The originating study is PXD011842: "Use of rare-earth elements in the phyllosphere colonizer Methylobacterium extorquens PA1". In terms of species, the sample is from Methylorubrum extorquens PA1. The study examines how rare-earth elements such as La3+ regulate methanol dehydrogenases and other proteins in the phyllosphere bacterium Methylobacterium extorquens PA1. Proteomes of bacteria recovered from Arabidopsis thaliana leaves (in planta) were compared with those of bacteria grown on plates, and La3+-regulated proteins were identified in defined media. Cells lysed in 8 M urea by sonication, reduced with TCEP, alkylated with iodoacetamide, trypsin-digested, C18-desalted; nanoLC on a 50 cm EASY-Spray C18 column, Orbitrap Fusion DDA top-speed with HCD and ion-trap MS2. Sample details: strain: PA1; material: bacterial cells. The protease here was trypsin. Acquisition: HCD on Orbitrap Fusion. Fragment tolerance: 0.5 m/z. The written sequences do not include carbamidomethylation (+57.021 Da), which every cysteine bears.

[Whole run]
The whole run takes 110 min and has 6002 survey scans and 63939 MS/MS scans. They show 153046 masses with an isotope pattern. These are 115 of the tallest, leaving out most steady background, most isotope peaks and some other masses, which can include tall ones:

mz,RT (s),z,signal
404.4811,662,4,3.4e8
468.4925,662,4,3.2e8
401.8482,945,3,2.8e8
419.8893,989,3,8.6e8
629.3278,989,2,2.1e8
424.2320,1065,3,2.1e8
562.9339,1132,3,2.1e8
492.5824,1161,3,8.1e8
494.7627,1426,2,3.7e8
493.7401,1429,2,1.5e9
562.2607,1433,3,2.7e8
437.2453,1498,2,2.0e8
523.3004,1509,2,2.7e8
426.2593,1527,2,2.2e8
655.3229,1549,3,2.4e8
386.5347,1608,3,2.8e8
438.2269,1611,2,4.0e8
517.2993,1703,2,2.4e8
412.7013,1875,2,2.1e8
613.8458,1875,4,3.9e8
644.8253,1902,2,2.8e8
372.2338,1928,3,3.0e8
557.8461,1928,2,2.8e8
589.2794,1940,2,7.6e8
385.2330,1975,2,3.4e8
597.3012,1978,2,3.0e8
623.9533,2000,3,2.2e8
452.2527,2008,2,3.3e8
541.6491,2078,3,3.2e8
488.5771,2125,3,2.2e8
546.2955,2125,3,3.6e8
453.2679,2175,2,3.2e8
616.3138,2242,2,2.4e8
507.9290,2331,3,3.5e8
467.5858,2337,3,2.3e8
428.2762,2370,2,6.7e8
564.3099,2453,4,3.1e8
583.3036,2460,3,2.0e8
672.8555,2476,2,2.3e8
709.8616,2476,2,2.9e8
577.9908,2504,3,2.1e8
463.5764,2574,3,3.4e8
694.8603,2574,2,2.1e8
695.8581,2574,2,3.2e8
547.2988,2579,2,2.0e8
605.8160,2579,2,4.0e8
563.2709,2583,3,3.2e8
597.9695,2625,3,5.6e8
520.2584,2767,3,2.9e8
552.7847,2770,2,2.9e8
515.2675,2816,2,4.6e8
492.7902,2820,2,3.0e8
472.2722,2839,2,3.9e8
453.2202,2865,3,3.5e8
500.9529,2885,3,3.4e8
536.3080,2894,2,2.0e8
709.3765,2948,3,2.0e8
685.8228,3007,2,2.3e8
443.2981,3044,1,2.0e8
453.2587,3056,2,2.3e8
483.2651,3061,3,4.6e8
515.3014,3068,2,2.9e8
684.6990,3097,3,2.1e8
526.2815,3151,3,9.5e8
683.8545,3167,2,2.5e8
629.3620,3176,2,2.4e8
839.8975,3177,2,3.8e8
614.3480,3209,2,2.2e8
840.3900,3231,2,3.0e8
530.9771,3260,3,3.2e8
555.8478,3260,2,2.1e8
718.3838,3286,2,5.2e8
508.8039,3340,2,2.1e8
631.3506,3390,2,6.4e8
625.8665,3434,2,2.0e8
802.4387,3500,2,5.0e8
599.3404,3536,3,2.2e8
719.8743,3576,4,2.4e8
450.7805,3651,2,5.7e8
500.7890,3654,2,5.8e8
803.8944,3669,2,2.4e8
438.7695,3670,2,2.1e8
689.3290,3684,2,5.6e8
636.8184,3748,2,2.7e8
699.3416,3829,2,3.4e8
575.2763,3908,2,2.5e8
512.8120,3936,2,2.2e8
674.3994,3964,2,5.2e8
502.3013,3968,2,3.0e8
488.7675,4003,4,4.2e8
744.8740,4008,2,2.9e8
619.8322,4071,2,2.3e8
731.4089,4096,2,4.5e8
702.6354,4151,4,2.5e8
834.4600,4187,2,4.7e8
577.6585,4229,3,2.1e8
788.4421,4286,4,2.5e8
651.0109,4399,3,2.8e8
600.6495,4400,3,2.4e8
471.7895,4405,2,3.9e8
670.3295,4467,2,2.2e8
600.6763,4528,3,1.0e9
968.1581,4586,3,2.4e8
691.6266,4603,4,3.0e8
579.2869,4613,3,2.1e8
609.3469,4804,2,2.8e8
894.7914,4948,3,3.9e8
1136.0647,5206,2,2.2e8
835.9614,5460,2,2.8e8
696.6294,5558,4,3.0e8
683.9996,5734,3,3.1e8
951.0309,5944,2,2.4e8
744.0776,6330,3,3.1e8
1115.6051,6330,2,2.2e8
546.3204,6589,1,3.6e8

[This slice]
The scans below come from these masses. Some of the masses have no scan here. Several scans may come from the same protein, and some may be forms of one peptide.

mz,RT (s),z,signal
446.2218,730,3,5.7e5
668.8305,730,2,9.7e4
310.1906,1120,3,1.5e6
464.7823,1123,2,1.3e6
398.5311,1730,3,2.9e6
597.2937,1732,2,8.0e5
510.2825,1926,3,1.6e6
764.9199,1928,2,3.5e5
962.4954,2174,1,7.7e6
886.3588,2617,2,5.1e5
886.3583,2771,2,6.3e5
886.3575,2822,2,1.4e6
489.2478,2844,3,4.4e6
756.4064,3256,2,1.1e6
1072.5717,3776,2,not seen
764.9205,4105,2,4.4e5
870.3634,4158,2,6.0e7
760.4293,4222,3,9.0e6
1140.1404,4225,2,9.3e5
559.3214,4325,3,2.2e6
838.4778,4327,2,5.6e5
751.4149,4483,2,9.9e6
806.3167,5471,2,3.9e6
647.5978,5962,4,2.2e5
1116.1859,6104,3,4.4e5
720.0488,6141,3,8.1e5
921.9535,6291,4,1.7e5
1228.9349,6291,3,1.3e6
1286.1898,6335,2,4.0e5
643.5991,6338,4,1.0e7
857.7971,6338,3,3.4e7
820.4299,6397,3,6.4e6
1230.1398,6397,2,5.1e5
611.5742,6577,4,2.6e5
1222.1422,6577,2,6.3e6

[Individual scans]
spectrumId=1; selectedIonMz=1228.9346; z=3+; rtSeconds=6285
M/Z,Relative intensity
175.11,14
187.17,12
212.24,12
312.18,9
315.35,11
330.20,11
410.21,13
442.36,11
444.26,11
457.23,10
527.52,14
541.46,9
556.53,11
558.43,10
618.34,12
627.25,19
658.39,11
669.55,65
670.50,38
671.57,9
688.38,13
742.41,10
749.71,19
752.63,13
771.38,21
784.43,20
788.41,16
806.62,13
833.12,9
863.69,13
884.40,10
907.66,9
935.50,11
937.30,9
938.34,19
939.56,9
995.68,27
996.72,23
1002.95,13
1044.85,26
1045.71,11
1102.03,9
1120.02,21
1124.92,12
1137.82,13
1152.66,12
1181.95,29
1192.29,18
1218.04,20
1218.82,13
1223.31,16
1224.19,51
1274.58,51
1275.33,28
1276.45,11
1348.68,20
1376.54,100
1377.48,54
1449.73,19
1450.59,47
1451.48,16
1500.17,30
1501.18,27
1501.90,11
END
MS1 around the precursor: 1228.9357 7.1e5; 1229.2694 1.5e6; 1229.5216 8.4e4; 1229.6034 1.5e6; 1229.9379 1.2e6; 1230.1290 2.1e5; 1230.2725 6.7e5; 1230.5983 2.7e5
Call: ITDNGGETFGFNAQTEEYVDMIQAGIVDPAKVVR
Probability correct: 99%
Peaks accounted for:
175.11 y1
187.17 a2 or y3²⁺
312.18 b3-H2O
330.20 b3
442.36 y8²⁺
444.26 b4
527.52 y10²⁺
558.43 b6
669.55 y6
670.50 y6+i
771.38 b8-NH3
784.43 y7
788.41 b8
806.62 y15²⁺
935.50 b9
1124.92 y11
1223.31 parent-H2O³⁺
1500.17 y27²⁺

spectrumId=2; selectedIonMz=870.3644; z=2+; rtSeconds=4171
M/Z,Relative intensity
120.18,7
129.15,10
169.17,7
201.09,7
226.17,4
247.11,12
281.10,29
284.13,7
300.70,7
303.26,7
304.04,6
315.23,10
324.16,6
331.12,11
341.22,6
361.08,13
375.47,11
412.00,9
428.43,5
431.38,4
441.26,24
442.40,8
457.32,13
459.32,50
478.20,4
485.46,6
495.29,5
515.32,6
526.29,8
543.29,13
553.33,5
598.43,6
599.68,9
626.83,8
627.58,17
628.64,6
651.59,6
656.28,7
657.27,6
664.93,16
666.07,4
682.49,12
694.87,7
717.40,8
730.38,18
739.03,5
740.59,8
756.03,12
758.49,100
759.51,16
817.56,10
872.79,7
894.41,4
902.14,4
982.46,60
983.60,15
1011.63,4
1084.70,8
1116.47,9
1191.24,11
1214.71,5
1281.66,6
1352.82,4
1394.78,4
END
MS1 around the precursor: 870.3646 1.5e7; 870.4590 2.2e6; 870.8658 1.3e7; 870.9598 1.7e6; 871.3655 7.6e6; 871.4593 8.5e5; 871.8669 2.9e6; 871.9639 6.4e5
Call: KDSGAPAMPGGGGMGGMDF
Probability correct: 99%
Peaks accounted for:
120.18 imm F
226.17 b2-H2O
281.10 y2
303.26 a3
331.12 b3
412.00 y3
431.38 a5
441.26 b5-H2O
459.32 b5
526.29 y5
627.58 b7
628.64 b7+i
664.93 b16²⁺
730.38 a8 or b17²⁺
740.59 b8-H2O
758.49 b8
759.51 b8+i
894.41 b10-H2O
982.46 y11
983.60 y11+i
1214.71 b14
1281.66 y14

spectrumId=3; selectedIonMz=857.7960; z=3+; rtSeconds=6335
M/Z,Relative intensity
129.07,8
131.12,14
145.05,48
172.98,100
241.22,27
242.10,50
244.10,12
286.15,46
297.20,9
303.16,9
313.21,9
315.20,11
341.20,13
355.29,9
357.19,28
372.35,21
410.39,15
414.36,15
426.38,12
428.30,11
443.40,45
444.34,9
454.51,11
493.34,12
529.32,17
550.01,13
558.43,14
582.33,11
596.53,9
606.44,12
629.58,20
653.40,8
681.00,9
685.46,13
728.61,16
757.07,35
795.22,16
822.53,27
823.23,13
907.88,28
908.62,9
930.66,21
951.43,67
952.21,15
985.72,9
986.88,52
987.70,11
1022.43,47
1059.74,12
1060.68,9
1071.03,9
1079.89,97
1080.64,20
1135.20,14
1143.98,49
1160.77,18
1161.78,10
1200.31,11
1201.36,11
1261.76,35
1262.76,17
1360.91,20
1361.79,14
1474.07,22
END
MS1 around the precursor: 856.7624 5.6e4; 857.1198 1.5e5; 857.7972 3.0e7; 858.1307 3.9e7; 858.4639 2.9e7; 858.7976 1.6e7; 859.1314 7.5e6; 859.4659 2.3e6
Call: TALQDAASVAGLLVTTEAMVADAPKK
Probability correct: 99%
Peaks accounted for:
145.05 a2
172.98 b2
286.15 b3
355.29 y3-NH3
372.35 y3
414.36 b4
426.38 y4-NH3
443.40 y4
444.34 y4+i
454.51 y13³⁺
529.32 b5
558.43 y5
582.33 b6-H2O
606.44 b13²⁺
629.58 y6
653.40 b7-H2O
681.00 y13²⁺
728.61 y7
757.07 b16²⁺
822.53 y16²⁺
907.88 y18²⁺
930.66 y9
951.43 y19²⁺
985.72 b11
986.88 y20²⁺
1022.43 y21²⁺
1059.74 y10
1060.68 y10+i
1079.89 y22²⁺
1080.64 b12-H2O
1143.98 y23²⁺
1160.77 y11
1161.78 y11+i
1200.31 y24²⁺
1261.76 y12
1262.76 y12+i
1360.91 y13
1361.79 y13+i
1474.07 y14

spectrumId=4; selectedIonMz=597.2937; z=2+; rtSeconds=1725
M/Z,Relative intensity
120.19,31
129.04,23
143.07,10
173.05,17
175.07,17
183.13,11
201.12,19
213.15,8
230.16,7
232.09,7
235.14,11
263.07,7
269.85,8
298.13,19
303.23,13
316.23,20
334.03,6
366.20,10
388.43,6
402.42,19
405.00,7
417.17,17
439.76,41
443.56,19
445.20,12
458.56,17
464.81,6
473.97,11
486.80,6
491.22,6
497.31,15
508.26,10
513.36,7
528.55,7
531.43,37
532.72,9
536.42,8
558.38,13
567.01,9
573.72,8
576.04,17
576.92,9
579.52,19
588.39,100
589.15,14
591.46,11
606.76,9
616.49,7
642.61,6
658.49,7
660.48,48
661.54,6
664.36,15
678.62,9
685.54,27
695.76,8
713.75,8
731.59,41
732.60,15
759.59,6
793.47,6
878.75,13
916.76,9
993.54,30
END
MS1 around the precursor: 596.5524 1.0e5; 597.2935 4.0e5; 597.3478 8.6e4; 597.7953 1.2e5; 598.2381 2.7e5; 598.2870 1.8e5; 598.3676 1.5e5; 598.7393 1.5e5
Call: EADFAEEVKR
Probability correct: 99%
Peaks accounted for:
120.19 imm F
173.05 a2
175.07 y1
183.13 b2-H2O
201.12 b2
298.13 b3-H2O
303.23 y2
316.23 b3
402.42 y3
439.76 y7²⁺
445.20 b4-H2O
497.31 y8²⁺
513.36 y4-H2O
531.43 y4
588.39 parent-H2O²⁺
642.61 y5-H2O
660.48 y5
661.54 y5+i
731.59 y6
732.60 y6+i
878.75 y7
993.54 y8

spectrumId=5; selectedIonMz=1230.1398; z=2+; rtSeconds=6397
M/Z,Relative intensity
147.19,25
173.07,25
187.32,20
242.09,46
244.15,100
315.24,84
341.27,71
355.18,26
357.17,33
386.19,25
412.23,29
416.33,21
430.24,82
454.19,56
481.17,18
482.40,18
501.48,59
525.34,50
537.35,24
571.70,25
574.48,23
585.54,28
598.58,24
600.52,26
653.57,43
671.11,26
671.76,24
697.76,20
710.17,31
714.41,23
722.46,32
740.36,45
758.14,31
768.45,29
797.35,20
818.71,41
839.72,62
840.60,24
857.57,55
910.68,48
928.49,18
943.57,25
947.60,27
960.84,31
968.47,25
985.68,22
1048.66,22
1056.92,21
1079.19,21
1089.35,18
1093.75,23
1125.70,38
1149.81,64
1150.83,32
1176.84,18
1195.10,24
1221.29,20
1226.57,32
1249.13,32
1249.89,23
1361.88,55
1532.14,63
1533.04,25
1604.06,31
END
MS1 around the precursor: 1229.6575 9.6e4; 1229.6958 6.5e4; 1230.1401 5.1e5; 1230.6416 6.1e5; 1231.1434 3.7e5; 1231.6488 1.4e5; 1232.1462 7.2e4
Against scan 3, this peptide measures about 112.10 Da lighter. Shared peaks include scan 3's b2 and b11. Moved by the same mass: scan 3's y9 to 818.71 (y8 here), y10 to 947.60 (y9 here), y11 to 1048.66 (y10 here), y12 to 1149.81 (y11 here), y14 to 1361.88 (y13 here).
Call: TALQDAASVAGLLVTTEAM(ox)VADAPK
Probability correct: 99%
Peaks accounted for:
147.19 y1
173.07 b2
244.15 y2
315.24 y3
412.23 y4-H2O
430.24 y4
501.48 y5
600.52 y6 or b6
653.57 b7-H2O
740.36 b8-H2O
818.71 y8
857.57 b9
910.68 b10-H2O
928.49 b10
947.60 y9
968.47 b11-NH3
985.68 b11
1048.66 y10
1149.81 y11
1150.83 y11+i
1221.29 parent-H2O²⁺
1361.88 y13
1532.14 y15
1533.04 y15+i

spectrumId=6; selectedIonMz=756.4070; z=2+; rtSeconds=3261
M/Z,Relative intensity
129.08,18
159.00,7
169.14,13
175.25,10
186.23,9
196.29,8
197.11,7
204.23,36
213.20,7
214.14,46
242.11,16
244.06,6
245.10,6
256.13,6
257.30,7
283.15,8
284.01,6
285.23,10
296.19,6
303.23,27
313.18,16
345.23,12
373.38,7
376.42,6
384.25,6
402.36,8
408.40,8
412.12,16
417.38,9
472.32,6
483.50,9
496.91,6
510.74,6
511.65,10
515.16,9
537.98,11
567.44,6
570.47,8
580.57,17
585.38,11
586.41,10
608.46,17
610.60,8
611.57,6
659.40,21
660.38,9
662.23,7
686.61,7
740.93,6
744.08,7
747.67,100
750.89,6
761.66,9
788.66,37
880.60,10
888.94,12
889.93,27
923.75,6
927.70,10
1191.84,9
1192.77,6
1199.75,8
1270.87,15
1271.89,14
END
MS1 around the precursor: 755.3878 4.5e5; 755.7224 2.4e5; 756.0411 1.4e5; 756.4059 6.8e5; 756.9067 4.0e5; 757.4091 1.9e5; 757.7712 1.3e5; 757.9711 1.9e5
Call: (pyro)-QIASNAGVEGSIVVGK
Probability correct: 99%
Peaks accounted for:
129.08 y1-H2O
186.23 y2-H2O
204.23 y2
285.23 y3-H2O
296.19 b3
303.23 y3
384.25 y4-H2O
402.36 y4
515.16 y5
585.38 y6-NH3
608.46 b7-NH3
659.40 y7
660.38 y7+i
747.67 parent-H2O²⁺
788.66 y8
1199.75 y13-NH3

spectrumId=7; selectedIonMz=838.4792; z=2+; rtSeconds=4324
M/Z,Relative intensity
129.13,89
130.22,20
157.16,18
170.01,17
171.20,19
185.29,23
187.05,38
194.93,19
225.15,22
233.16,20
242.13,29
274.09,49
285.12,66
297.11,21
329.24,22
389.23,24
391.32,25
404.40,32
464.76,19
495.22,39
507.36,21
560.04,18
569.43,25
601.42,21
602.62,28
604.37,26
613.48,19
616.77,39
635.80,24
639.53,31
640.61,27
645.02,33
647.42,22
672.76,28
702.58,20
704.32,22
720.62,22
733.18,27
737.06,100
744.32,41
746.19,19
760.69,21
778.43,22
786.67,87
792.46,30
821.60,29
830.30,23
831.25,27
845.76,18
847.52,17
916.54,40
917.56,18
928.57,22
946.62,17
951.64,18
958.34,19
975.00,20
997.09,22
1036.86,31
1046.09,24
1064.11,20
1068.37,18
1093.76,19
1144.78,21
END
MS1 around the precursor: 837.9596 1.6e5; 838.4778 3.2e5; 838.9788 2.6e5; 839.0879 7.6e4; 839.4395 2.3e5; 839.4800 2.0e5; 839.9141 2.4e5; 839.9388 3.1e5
Call: GFKAENLTLTPIMLK
Probability correct: 90%
Peaks accounted for:
129.13 y1-H2O
187.05 b2-H2O
391.32 y3
404.40 b4
601.42 y5
647.42 b6
702.58 y6
916.54 y8
917.56 y8+i

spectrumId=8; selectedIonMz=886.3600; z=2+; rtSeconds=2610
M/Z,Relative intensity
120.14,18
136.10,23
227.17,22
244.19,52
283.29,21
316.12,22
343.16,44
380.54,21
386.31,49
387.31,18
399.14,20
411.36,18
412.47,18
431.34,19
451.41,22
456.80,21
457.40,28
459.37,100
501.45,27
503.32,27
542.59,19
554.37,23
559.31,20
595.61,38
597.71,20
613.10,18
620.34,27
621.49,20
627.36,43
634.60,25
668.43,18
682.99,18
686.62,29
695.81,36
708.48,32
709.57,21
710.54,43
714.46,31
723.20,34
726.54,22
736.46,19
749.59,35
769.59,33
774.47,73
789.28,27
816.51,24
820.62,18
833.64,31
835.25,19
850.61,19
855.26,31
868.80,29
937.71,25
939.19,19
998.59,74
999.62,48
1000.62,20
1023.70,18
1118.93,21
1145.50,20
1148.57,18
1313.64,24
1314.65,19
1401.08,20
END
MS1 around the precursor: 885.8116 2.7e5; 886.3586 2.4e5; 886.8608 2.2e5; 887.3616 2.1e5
Compared with scan 2, this peptide measures about 31.99 Da heavier. The peaks in common include scan 2's b5 and b7. Moved by the same mass: scan 2's y14 to 1313.64.
Call: KDSGAPAM(ox)PGGGGMGGM(ox)DF
Probability correct: 55%
Not ruled out: KDSGAPAM(ox)PGGGGM(ox)GGMDF - 35%
Fragments explained for the leading candidate:
120.14 imm F
227.17 b2-NH3
244.19 b2
431.34 a5
459.37 b5
627.36 b7
774.47 b8
998.59 y11
999.62 y11+i
1145.50 y12
1313.64 y14
1314.65 y14+i

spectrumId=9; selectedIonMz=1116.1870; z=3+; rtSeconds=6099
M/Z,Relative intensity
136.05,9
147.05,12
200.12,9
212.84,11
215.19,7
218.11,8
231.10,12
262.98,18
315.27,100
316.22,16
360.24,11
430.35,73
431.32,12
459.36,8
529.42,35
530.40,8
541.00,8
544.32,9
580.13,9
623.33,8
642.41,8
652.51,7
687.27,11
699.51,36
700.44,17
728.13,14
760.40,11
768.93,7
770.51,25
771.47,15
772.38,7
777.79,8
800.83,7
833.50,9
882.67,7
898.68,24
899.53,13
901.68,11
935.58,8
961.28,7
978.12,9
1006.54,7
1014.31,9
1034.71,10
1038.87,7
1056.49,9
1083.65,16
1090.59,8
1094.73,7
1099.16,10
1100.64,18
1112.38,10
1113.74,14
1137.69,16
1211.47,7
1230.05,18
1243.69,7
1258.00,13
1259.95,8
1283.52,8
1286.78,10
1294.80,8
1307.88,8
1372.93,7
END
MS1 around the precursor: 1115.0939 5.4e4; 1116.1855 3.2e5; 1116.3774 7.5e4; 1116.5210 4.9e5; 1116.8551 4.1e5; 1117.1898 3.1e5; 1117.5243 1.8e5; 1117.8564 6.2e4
Call: ITDNGGETFGFNAQTEEYVDM(ox)IQAGIVDPAK
Probability correct: 90%
Peaks accounted for:
136.05 imm Y
147.05 y1
200.12 y2-H2O
215.19 b2
218.11 y2
315.27 y3
430.35 y4
431.32 y4+i
529.42 y5
530.40 y5+i
580.13 y11²⁺
642.41 y6
687.27 b7 or y13²⁺
699.51 y7
700.44 y7+i
760.40 a8
770.51 y8
771.47 y8+i
777.79 b15²⁺
898.68 y9
899.53 y9+i
935.58 b9
1372.93 y13

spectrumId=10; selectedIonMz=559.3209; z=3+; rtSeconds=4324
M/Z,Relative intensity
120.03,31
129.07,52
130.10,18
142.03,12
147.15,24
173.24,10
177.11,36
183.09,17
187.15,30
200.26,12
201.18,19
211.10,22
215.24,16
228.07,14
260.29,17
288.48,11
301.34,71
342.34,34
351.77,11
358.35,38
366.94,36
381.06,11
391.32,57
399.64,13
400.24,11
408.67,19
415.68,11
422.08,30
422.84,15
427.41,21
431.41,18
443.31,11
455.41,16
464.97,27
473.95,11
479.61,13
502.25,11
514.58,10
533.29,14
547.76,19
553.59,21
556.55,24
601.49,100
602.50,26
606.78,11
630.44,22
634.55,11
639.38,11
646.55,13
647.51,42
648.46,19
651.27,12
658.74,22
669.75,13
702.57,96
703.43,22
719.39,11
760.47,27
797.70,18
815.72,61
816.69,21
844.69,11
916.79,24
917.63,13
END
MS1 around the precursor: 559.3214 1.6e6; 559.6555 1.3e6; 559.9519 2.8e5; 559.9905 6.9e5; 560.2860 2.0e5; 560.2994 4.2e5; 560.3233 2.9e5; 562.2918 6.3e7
Same neutral mass as scan 7, at another charge and at about the same time. Shared peaks include that scan's b6, y3, y5, y6 and y8.
Call: GFKAENLTLTPIMLK
Probability correct: 99%
Peaks accounted for:
120.03 imm F
129.07 y1-H2O
147.15 y1
177.11 a2
260.29 y2
301.34 y5²⁺
381.06 b7²⁺
391.32 y3
408.67 y7²⁺
431.41 b8²⁺
533.29 b5
553.59 parent-H2O³⁺
601.49 y5
602.50 y5+i
630.44 b6-NH3
647.51 b6
648.46 b6+i
702.57 y6
703.43 y6+i
760.47 b7
815.72 y7
816.69 y7+i
916.79 y8
917.63 y8+i

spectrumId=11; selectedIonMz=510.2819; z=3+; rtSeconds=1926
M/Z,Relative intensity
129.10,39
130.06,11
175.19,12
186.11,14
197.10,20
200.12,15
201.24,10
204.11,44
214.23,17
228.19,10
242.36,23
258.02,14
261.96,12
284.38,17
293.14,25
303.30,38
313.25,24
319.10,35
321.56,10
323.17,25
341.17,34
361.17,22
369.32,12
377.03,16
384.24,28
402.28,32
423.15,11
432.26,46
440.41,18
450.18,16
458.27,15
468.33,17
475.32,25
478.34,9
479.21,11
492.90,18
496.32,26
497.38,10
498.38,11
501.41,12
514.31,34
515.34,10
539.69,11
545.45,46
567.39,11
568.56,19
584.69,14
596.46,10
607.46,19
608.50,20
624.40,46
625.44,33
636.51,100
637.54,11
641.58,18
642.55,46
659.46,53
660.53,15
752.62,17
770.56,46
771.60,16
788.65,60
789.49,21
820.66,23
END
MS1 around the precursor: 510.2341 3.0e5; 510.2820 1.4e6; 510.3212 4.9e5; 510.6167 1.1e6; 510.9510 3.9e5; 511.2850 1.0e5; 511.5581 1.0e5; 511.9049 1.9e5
Relative to scan 6, the neutral mass is about 17.02 Da heavier. The peaks in common include that scan's y2, y3, y4, y7 and y8. Moved by the same mass: scan 6's b3 to 313.25.
Call: QIASNAGVEGSIVVGK
Probability correct: 99%
Peaks accounted for:
204.11 y2
214.23 a2
303.30 y3
313.25 b3
402.28 y4
496.32 b5-H2O
498.38 y5-NH3
514.31 b5
567.39 b6-H2O
624.40 b7-H2O
659.46 y7
660.53 y7+i
788.65 y8
789.49 y8+i

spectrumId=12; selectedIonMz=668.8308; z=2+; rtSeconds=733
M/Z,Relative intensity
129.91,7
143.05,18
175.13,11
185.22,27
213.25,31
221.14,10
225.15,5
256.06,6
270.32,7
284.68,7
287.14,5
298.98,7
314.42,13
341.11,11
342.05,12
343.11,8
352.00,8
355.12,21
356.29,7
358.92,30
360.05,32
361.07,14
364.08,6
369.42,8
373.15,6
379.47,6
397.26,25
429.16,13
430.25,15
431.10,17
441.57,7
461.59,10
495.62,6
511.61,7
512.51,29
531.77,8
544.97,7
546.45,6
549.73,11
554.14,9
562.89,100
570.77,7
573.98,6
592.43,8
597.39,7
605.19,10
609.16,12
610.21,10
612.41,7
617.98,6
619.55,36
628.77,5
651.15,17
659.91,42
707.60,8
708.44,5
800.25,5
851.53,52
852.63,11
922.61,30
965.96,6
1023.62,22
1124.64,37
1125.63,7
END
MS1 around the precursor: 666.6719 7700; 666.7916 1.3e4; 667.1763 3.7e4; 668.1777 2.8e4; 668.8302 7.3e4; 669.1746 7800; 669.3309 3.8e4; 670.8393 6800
Call: VLTTAGSDEKCR
Probability correct: 99%
Peaks accounted for:
175.13 y1
185.22 a2
213.25 b2
314.42 b3
512.51 y9²⁺
554.14 y10-H2O²⁺
562.89 y10²⁺
592.43 y4
612.41 b7-H2O
619.55 y11²⁺
659.91 parent-H2O²⁺
707.60 y5
851.53 y7
852.63 y7+i
922.61 y8
1023.62 y9
1124.64 y10
1125.63 y10+i

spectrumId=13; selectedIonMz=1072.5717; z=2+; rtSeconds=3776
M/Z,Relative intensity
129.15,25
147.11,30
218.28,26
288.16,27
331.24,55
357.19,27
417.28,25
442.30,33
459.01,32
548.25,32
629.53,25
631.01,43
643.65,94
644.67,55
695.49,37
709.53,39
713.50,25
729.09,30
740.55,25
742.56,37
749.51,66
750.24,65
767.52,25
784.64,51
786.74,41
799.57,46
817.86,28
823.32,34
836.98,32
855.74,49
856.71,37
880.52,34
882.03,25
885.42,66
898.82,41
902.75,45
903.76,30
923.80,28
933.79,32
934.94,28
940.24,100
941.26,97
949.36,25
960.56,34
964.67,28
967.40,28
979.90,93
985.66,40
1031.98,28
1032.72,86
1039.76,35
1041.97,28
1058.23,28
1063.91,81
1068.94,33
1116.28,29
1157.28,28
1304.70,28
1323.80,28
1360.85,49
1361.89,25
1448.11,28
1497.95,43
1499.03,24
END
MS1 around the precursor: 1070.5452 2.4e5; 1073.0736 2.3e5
Call: GETFLVHGGSSGIGTTAIQIAK
Probability correct: 99%
Peaks accounted for:
129.15 y1-H2O
147.11 y1
218.28 y2
288.16 b3
331.24 y3
417.28 b4-H2O
548.25 b5
629.53 b6-H2O
643.65 y6
740.55 y16-H2O²⁺
749.51 y16²⁺
767.52 b7-NH3
784.64 b7
855.74 y18²⁺
880.52 b9-H2O
898.82 b9
902.75 y9
903.76 y9+i
979.90 y20²⁺
985.66 b10
1063.91 parent-H2O²⁺
1360.85 y15
1361.89 y15+i
1497.95 y16
1499.03 y16+i

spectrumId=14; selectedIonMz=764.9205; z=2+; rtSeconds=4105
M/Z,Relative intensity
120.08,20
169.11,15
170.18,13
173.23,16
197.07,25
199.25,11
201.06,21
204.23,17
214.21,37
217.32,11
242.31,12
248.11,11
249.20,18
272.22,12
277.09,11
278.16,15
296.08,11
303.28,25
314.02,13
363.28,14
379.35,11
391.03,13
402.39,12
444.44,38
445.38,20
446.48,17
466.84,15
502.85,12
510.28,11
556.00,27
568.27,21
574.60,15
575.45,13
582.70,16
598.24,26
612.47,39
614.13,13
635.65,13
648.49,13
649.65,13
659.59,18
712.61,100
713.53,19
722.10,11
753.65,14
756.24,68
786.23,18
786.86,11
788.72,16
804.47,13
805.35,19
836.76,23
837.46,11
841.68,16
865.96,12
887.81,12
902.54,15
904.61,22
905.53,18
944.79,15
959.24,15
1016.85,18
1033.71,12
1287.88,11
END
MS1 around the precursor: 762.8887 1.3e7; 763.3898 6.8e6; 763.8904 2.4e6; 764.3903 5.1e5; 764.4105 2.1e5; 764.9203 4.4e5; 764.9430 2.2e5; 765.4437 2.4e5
The same neutral mass as scan 11, at another charge, but 36 min later. Recurring here: scan 11's y2, y3, y4, y7 and y8.
Call: QIASNAGVEGSIVVGK
Probability correct: 99%
Peaks accounted for:
204.23 y2
214.21 a2
242.31 b2
303.28 y3
402.39 y4
444.44 y9²⁺
568.27 b6-NH3
659.59 y7
756.24 parent-H2O²⁺
788.72 y8
887.81 y9
944.79 y10
1287.88 y14

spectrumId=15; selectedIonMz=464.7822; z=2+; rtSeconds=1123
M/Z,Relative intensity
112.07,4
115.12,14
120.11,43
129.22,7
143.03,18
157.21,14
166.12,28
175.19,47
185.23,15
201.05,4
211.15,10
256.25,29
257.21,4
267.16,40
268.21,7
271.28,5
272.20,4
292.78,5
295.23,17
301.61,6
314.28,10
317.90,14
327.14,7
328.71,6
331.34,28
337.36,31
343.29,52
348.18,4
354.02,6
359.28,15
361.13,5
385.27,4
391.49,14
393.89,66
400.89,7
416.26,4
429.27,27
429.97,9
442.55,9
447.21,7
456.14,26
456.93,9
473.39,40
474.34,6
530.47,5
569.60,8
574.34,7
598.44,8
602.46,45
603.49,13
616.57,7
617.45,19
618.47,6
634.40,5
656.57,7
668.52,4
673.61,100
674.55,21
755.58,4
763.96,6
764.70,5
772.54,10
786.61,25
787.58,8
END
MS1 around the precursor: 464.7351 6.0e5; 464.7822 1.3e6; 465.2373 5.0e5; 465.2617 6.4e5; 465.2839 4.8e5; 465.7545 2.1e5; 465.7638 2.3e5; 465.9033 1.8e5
Call: AAIAEGLKR
Probability correct: 99%
Peaks accounted for:
115.12 a2
143.03 b2
157.21 y1-H2O
175.19 y1
256.25 b3
327.14 b4
337.36 y6²⁺
393.89 y7²⁺
416.26 y3
429.27 y8²⁺
456.14 parent-H2O²⁺
473.39 y4
474.34 y4+i
598.44 a7
602.46 y5
603.49 y5+i
673.61 y6
674.55 y6+i
786.61 y7
787.58 y7+i

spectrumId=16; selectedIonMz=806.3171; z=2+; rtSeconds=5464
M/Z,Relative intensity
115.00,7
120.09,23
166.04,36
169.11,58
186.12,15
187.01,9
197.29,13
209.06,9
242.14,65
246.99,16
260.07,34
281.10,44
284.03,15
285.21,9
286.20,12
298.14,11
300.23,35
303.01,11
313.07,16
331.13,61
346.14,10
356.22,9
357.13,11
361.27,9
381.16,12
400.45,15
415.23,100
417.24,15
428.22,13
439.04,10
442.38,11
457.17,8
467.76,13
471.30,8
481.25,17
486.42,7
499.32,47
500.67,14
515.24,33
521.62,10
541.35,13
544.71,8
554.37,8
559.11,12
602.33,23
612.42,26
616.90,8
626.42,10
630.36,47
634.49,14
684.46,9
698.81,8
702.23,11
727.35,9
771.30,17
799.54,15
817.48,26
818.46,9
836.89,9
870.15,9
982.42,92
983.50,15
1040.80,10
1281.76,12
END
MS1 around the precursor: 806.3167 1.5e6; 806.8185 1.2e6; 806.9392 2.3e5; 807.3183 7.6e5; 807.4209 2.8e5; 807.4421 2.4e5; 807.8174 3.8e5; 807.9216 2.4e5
Relative to scan 2, this peptide measures about 128.09 Da lighter. The peaks in common include scan 2's y2 and y11. Shifted by that mass: scan 2's b5 to 331.13 (b4 here), b7 to 499.32 (b6 here), b8 to 630.36 (b7 here).
Call: DSGAPAMPGGGGMGGMDF
Probability correct: 99%
Peaks accounted for:
120.09 imm F
166.04 y1
242.14 b3-H2O
260.07 b3
281.10 y2
313.07 b4-H2O
331.13 b4
428.22 b5
471.30 a6
481.25 b6-H2O
499.32 b6
602.33 a7
630.36 b7
727.35 b8
771.30 y8
982.42 y11
983.50 y11+i

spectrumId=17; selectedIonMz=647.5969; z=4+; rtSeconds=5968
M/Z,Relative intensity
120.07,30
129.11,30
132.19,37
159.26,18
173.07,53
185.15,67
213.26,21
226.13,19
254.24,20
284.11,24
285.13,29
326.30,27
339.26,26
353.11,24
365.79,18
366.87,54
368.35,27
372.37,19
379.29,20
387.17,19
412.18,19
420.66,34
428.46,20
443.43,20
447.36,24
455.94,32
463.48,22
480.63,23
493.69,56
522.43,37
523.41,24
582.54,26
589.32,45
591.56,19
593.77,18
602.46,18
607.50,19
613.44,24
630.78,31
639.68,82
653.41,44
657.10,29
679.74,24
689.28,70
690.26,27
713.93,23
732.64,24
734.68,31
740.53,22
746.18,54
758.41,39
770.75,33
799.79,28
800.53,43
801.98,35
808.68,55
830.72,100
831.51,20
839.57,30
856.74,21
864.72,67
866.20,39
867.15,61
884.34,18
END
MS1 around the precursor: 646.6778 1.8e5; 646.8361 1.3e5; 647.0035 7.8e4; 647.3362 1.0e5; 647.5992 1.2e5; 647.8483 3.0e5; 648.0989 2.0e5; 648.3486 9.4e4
Relative to scan 3, the neutral mass is about 15.99 Da heavier. Shared peaks include that scan's b2, y3 and y4. Shifted by that mass, divided by the ion's charge: that scan's y13²⁺ to 689.28, y16²⁺ to 830.72.
Call: TALQDAASVAGLLVTTEAM(ox)VADAPKK
Probability correct: 90%
Peaks accounted for:
129.11 y1-H2O
173.07 b2
372.37 y3
443.43 y4
689.28 y13²⁺
758.41 b8
801.98 y15²⁺
830.72 y16²⁺
866.20 y17²⁺

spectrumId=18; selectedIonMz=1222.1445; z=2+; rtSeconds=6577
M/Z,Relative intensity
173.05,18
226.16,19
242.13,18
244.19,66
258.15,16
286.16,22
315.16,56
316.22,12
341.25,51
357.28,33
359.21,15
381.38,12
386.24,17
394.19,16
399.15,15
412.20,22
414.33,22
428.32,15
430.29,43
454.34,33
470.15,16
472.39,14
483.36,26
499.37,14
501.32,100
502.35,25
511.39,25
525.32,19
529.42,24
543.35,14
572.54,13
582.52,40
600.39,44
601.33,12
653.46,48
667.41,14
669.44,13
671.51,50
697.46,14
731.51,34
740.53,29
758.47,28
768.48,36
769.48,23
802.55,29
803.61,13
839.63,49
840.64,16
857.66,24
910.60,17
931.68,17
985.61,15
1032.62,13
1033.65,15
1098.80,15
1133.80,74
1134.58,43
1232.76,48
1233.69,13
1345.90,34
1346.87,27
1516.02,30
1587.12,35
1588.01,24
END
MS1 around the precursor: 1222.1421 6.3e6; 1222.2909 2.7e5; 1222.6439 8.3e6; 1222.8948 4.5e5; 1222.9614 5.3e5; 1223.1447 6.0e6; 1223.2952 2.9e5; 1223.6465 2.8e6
Compared with scan 5, the neutral mass is about 15.99 Da lighter. Shared peaks include scan 5's b2, b9, b11, y2, y3, y4 and y5. Moved by the same mass: scan 5's y8 to 802.55, y9 to 931.68, y10 to 1032.62, y11 to 1133.80, y13 to 1345.90.
Call: TALQDAASVAGLLVTTEAMVADAPK
Probability correct: 99%
Peaks accounted for:
173.05 b2
226.16 y2-H2O
244.19 y2
258.15 a3
286.16 b3
315.16 y3
386.24 a4
414.33 b4
430.29 y4
483.36 y5-H2O
501.32 y5
502.35 y5+i
511.39 b5-H2O
529.42 b5
572.54 a6
582.52 b6-H2O or y6-H2O
600.39 y6 or b6
653.46 b7-H2O
671.51 b7
731.51 y7
740.53 b8-H2O
758.47 b8
802.55 y8
803.61 y8+i
839.63 b9-H2O
857.66 b9
910.60 b10-H2O
931.68 y9
985.61 b11
1032.62 y10
1098.80 b12
1133.80 y11
1232.76 y12
1233.69 y12+i
1345.90 y13
1346.87 y13+i
1516.02 y15
1587.12 y16
1588.01 y16+i

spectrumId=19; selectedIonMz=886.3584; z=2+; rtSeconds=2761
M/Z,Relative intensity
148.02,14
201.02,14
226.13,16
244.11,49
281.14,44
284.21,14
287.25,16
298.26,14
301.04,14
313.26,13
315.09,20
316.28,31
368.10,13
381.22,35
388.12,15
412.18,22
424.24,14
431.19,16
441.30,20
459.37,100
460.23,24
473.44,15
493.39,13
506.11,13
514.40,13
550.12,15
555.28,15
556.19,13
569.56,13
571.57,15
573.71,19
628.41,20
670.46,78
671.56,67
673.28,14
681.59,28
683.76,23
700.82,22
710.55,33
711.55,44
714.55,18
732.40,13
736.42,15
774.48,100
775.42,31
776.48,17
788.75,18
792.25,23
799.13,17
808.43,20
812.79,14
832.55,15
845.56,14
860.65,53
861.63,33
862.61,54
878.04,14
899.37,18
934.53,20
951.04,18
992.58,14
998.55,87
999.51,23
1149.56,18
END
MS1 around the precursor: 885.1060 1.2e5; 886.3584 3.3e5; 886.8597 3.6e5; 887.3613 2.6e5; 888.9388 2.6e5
Compared with scan 2, this peptide measures about 31.99 Da heavier. The peaks in common include that scan's b5, y2 and y3.
Call: KDSGAPAM(ox)PGGGGM(ox)GGMDF
Probability correct: 85%
Not ruled out: KDSGAPAM(ox)PGGGGMGGM(ox)DF - 15%
Fragments explained for the leading candidate:
226.13 b2-H2O
244.11 b2
281.14 y2
313.26 b3-H2O
388.12 b4
412.18 y3
431.19 a5
441.30 b5-H2O
459.37 b5
460.23 b5+i
673.28 y6
774.48 b8
775.42 b8+i
998.55 y11
999.51 y11+i

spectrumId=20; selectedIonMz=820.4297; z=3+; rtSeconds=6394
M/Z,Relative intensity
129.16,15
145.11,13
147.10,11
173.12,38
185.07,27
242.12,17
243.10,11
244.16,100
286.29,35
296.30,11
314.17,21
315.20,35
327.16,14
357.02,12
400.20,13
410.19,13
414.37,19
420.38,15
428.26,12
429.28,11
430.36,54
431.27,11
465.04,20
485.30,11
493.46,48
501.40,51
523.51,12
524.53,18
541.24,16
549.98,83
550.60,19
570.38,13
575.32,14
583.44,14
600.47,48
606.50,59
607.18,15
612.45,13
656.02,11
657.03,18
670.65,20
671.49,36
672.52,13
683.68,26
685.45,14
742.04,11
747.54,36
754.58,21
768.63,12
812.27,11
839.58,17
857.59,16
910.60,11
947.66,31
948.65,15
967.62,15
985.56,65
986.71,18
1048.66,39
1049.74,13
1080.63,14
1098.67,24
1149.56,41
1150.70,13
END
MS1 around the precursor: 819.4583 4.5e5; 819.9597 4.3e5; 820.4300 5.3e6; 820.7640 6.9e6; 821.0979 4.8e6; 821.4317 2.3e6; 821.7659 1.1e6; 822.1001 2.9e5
Same neutral mass as scan 5, at another charge and at about the same time. Shared peaks include that scan's y1, y2, y3, y4, y5, y9, y10 and y11.
Call: TALQDAASVAGLLVTTEAM(ox)VADAPK
Probability correct: 99%
Peaks accounted for:
147.10 y1
173.12 b2
244.16 y2
286.29 b3
315.20 y3
414.37 b4
430.36 y4
431.27 y4+i
493.46 b11²⁺
501.40 y5
549.98 b12²⁺
583.44 b6-NH3 or y6-NH3
600.47 y6 or b6
606.50 b13²⁺
656.02 b14²⁺
671.49 b7
672.52 b7+i
747.54 y7
839.58 b9-H2O
857.59 b9
910.60 b10-H2O
947.66 y9
948.65 y9+i
967.62 b11-H2O
985.56 b11
986.71 b11+i
1048.66 y10
1049.74 y10+i
1098.67 b12
1149.56 y11
1150.70 y11+i

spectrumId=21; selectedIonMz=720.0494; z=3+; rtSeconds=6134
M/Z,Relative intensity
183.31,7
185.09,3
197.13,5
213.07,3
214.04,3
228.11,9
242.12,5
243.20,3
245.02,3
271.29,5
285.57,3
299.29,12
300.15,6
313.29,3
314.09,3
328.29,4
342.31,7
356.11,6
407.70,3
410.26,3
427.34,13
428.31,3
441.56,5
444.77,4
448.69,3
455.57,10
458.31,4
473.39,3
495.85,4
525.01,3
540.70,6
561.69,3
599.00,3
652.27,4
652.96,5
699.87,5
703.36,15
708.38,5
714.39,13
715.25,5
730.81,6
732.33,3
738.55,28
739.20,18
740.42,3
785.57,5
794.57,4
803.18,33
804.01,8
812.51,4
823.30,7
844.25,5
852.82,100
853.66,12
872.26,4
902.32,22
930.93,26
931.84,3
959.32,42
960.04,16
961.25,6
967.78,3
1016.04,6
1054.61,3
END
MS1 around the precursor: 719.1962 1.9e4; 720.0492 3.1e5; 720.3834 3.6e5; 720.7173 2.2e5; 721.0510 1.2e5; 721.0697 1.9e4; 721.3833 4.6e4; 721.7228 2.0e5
Call: unidentified

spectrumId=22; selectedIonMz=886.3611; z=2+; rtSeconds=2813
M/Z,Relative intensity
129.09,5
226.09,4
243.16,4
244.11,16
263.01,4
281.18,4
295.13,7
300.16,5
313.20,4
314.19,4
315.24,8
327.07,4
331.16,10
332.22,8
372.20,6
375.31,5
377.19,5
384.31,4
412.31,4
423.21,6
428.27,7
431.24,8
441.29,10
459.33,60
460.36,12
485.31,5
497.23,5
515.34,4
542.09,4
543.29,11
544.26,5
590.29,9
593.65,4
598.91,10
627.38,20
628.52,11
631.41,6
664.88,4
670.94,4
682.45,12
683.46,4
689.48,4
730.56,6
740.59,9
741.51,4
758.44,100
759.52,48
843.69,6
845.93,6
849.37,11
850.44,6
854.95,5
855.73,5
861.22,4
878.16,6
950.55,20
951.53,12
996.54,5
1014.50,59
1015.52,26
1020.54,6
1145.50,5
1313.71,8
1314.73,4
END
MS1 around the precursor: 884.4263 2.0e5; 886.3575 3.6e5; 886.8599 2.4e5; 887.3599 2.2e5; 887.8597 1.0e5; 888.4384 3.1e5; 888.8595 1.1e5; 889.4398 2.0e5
The same precursor as scan 19. A modification may sit on another residue here, which would move the fragments between the two sites. Recurring here: that scan's b2, b5 and y2.
Call: KDSGAPAMPGGGGM(ox)GGM(ox)DF
Probability correct: 99%
Peaks accounted for:
244.11 b2
281.18 y2
313.20 b3-H2O
314.19 b3-NH3
331.16 b3
428.27 y3
431.24 a5
441.29 b5-H2O
459.33 b5
460.36 b5+i
485.31 y4
627.38 b7
628.52 b7+i
730.56 a8
758.44 b8
759.52 b8+i
996.54 y11-H2O
1014.50 y11
1015.52 y11+i
1145.50 y12
1313.71 y14
1314.73 y14+i

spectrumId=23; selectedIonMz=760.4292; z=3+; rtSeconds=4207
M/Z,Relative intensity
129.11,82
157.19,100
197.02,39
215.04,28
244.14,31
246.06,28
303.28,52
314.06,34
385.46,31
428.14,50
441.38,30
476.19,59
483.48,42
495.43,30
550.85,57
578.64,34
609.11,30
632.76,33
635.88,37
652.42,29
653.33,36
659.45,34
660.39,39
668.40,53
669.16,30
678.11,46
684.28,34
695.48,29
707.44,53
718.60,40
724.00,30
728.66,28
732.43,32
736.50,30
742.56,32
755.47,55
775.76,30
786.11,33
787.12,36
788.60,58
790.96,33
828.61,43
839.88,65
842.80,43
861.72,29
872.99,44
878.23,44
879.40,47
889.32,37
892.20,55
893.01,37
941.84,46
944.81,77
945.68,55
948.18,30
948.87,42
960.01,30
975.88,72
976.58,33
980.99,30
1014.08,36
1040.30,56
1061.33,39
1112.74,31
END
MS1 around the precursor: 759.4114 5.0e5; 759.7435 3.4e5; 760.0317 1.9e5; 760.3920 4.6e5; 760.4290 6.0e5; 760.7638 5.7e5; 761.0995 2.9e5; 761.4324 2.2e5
Relative to scan 14, the neutral mass is about 750.44 Da heavier. The peaks in common include that scan's y3, y7, y8 and y10.
Call: ALEAPIRQIASNAGVEGSIVVGK
Probability correct: 99%
Peaks accounted for:
157.19 a2
303.28 y3
609.11 y13²⁺
632.76 y19³⁺ or b12²⁺
659.45 y7
668.40 b13²⁺
788.60 y8
839.88 b17²⁺
861.72 b8-H2O
944.81 y10
945.68 y10+i
948.18 y19²⁺

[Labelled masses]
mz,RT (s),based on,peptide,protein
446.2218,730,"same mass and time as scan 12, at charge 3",VLTTAGSDEKCR,NAD(P)H-quinone oxidoreductase (A0A1S1P2Y5)
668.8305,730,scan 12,VLTTAGSDEKCR,NAD(P)H-quinone oxidoreductase (A0A1S1P2Y5)
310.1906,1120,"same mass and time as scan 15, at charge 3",AAIAEGLKR,NAD(P)H-quinone oxidoreductase (A0A1S1P2Y5)
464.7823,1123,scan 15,AAIAEGLKR,NAD(P)H-quinone oxidoreductase (A0A1S1P2Y5)
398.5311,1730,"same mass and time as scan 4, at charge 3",EADFAEEVKR,NAD(P)H-quinone oxidoreductase (A0A1S1P2Y5)
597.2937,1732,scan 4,EADFAEEVKR,NAD(P)H-quinone oxidoreductase (A0A1S1P2Y5)
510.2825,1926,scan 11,QIASNAGVEGSIVVGK,groEL
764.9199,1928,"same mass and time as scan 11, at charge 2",QIASNAGVEGSIVVGK,groEL
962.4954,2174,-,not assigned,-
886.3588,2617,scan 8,KDSGAPAM(ox)PGGGGMGGM(ox)DF (site uncertain),groEL
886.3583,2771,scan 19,KDSGAPAM(ox)PGGGGM(ox)GGMDF (site uncertain),groEL
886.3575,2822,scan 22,KDSGAPAMPGGGGM(ox)GGM(ox)DF,groEL
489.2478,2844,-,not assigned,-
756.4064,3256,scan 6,(pyro)-QIASNAGVEGSIVVGK,groEL
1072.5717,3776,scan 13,GETFLVHGGSSGIGTTAIQIAK,NAD(P)H-quinone oxidoreductase (A0A1S1P2Y5)
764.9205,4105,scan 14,QIASNAGVEGSIVVGK,groEL
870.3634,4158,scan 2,KDSGAPAMPGGGGMGGMDF,groEL
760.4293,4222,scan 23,ALEAPIRQIASNAGVEGSIVVGK,groEL
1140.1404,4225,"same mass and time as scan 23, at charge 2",ALEAPIRQIASNAGVEGSIVVGK,groEL
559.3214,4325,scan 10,GFKAENLTLTPIMLK,NAD(P)H-quinone oxidoreductase (A0A1S1P2Y5)
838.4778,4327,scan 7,GFKAENLTLTPIMLK,NAD(P)H-quinone oxidoreductase (A0A1S1P2Y5)
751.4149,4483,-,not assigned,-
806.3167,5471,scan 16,DSGAPAMPGGGGMGGMDF,groEL
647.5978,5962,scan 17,TALQDAASVAGLLVTTEAM(ox)VADAPKK,groEL
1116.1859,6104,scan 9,ITDNGGETFGFNAQTEEYVDM(ox)IQAGIVDPAK,groEL
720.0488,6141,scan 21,not assigned,-
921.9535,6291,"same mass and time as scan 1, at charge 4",ITDNGGETFGFNAQTEEYVDMIQAGIVDPAKVVR,groEL
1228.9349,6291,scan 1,ITDNGGETFGFNAQTEEYVDMIQAGIVDPAKVVR,groEL
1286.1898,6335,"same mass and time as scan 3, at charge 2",TALQDAASVAGLLVTTEAMVADAPKK,groEL
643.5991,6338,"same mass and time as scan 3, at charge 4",TALQDAASVAGLLVTTEAMVADAPKK,groEL
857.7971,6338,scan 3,TALQDAASVAGLLVTTEAMVADAPKK,groEL
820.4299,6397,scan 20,TALQDAASVAGLLVTTEAM(ox)VADAPK,groEL
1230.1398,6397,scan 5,TALQDAASVAGLLVTTEAM(ox)VADAPK,groEL
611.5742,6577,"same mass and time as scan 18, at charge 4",TALQDAASVAGLLVTTEAMVADAPK,groEL
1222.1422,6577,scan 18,TALQDAASVAGLLVTTEAMVADAPK,groEL

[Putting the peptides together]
- Scans 1, 2, 3, 5, 6, 8, 9, 11, 14, 16, 17, 18, 19, 20, 22 and 23: 8 peptides of Chaperonin GroEL (groEL, A0A1S1NYT7, Methylorubrum extorquens). These scans cover residues 446-546 of its 546 residues.
- Scans 4, 7, 10, 12, 13 and 15: 5 peptides of NAD(P)H-quinone oxidoreductase (BK022_06115, A0A1S1P2Y5, Methylorubrum extorquens). These scans cover residues 148-169, 175-186, 201-210, 250-264 and 282-290 of its 336 residues.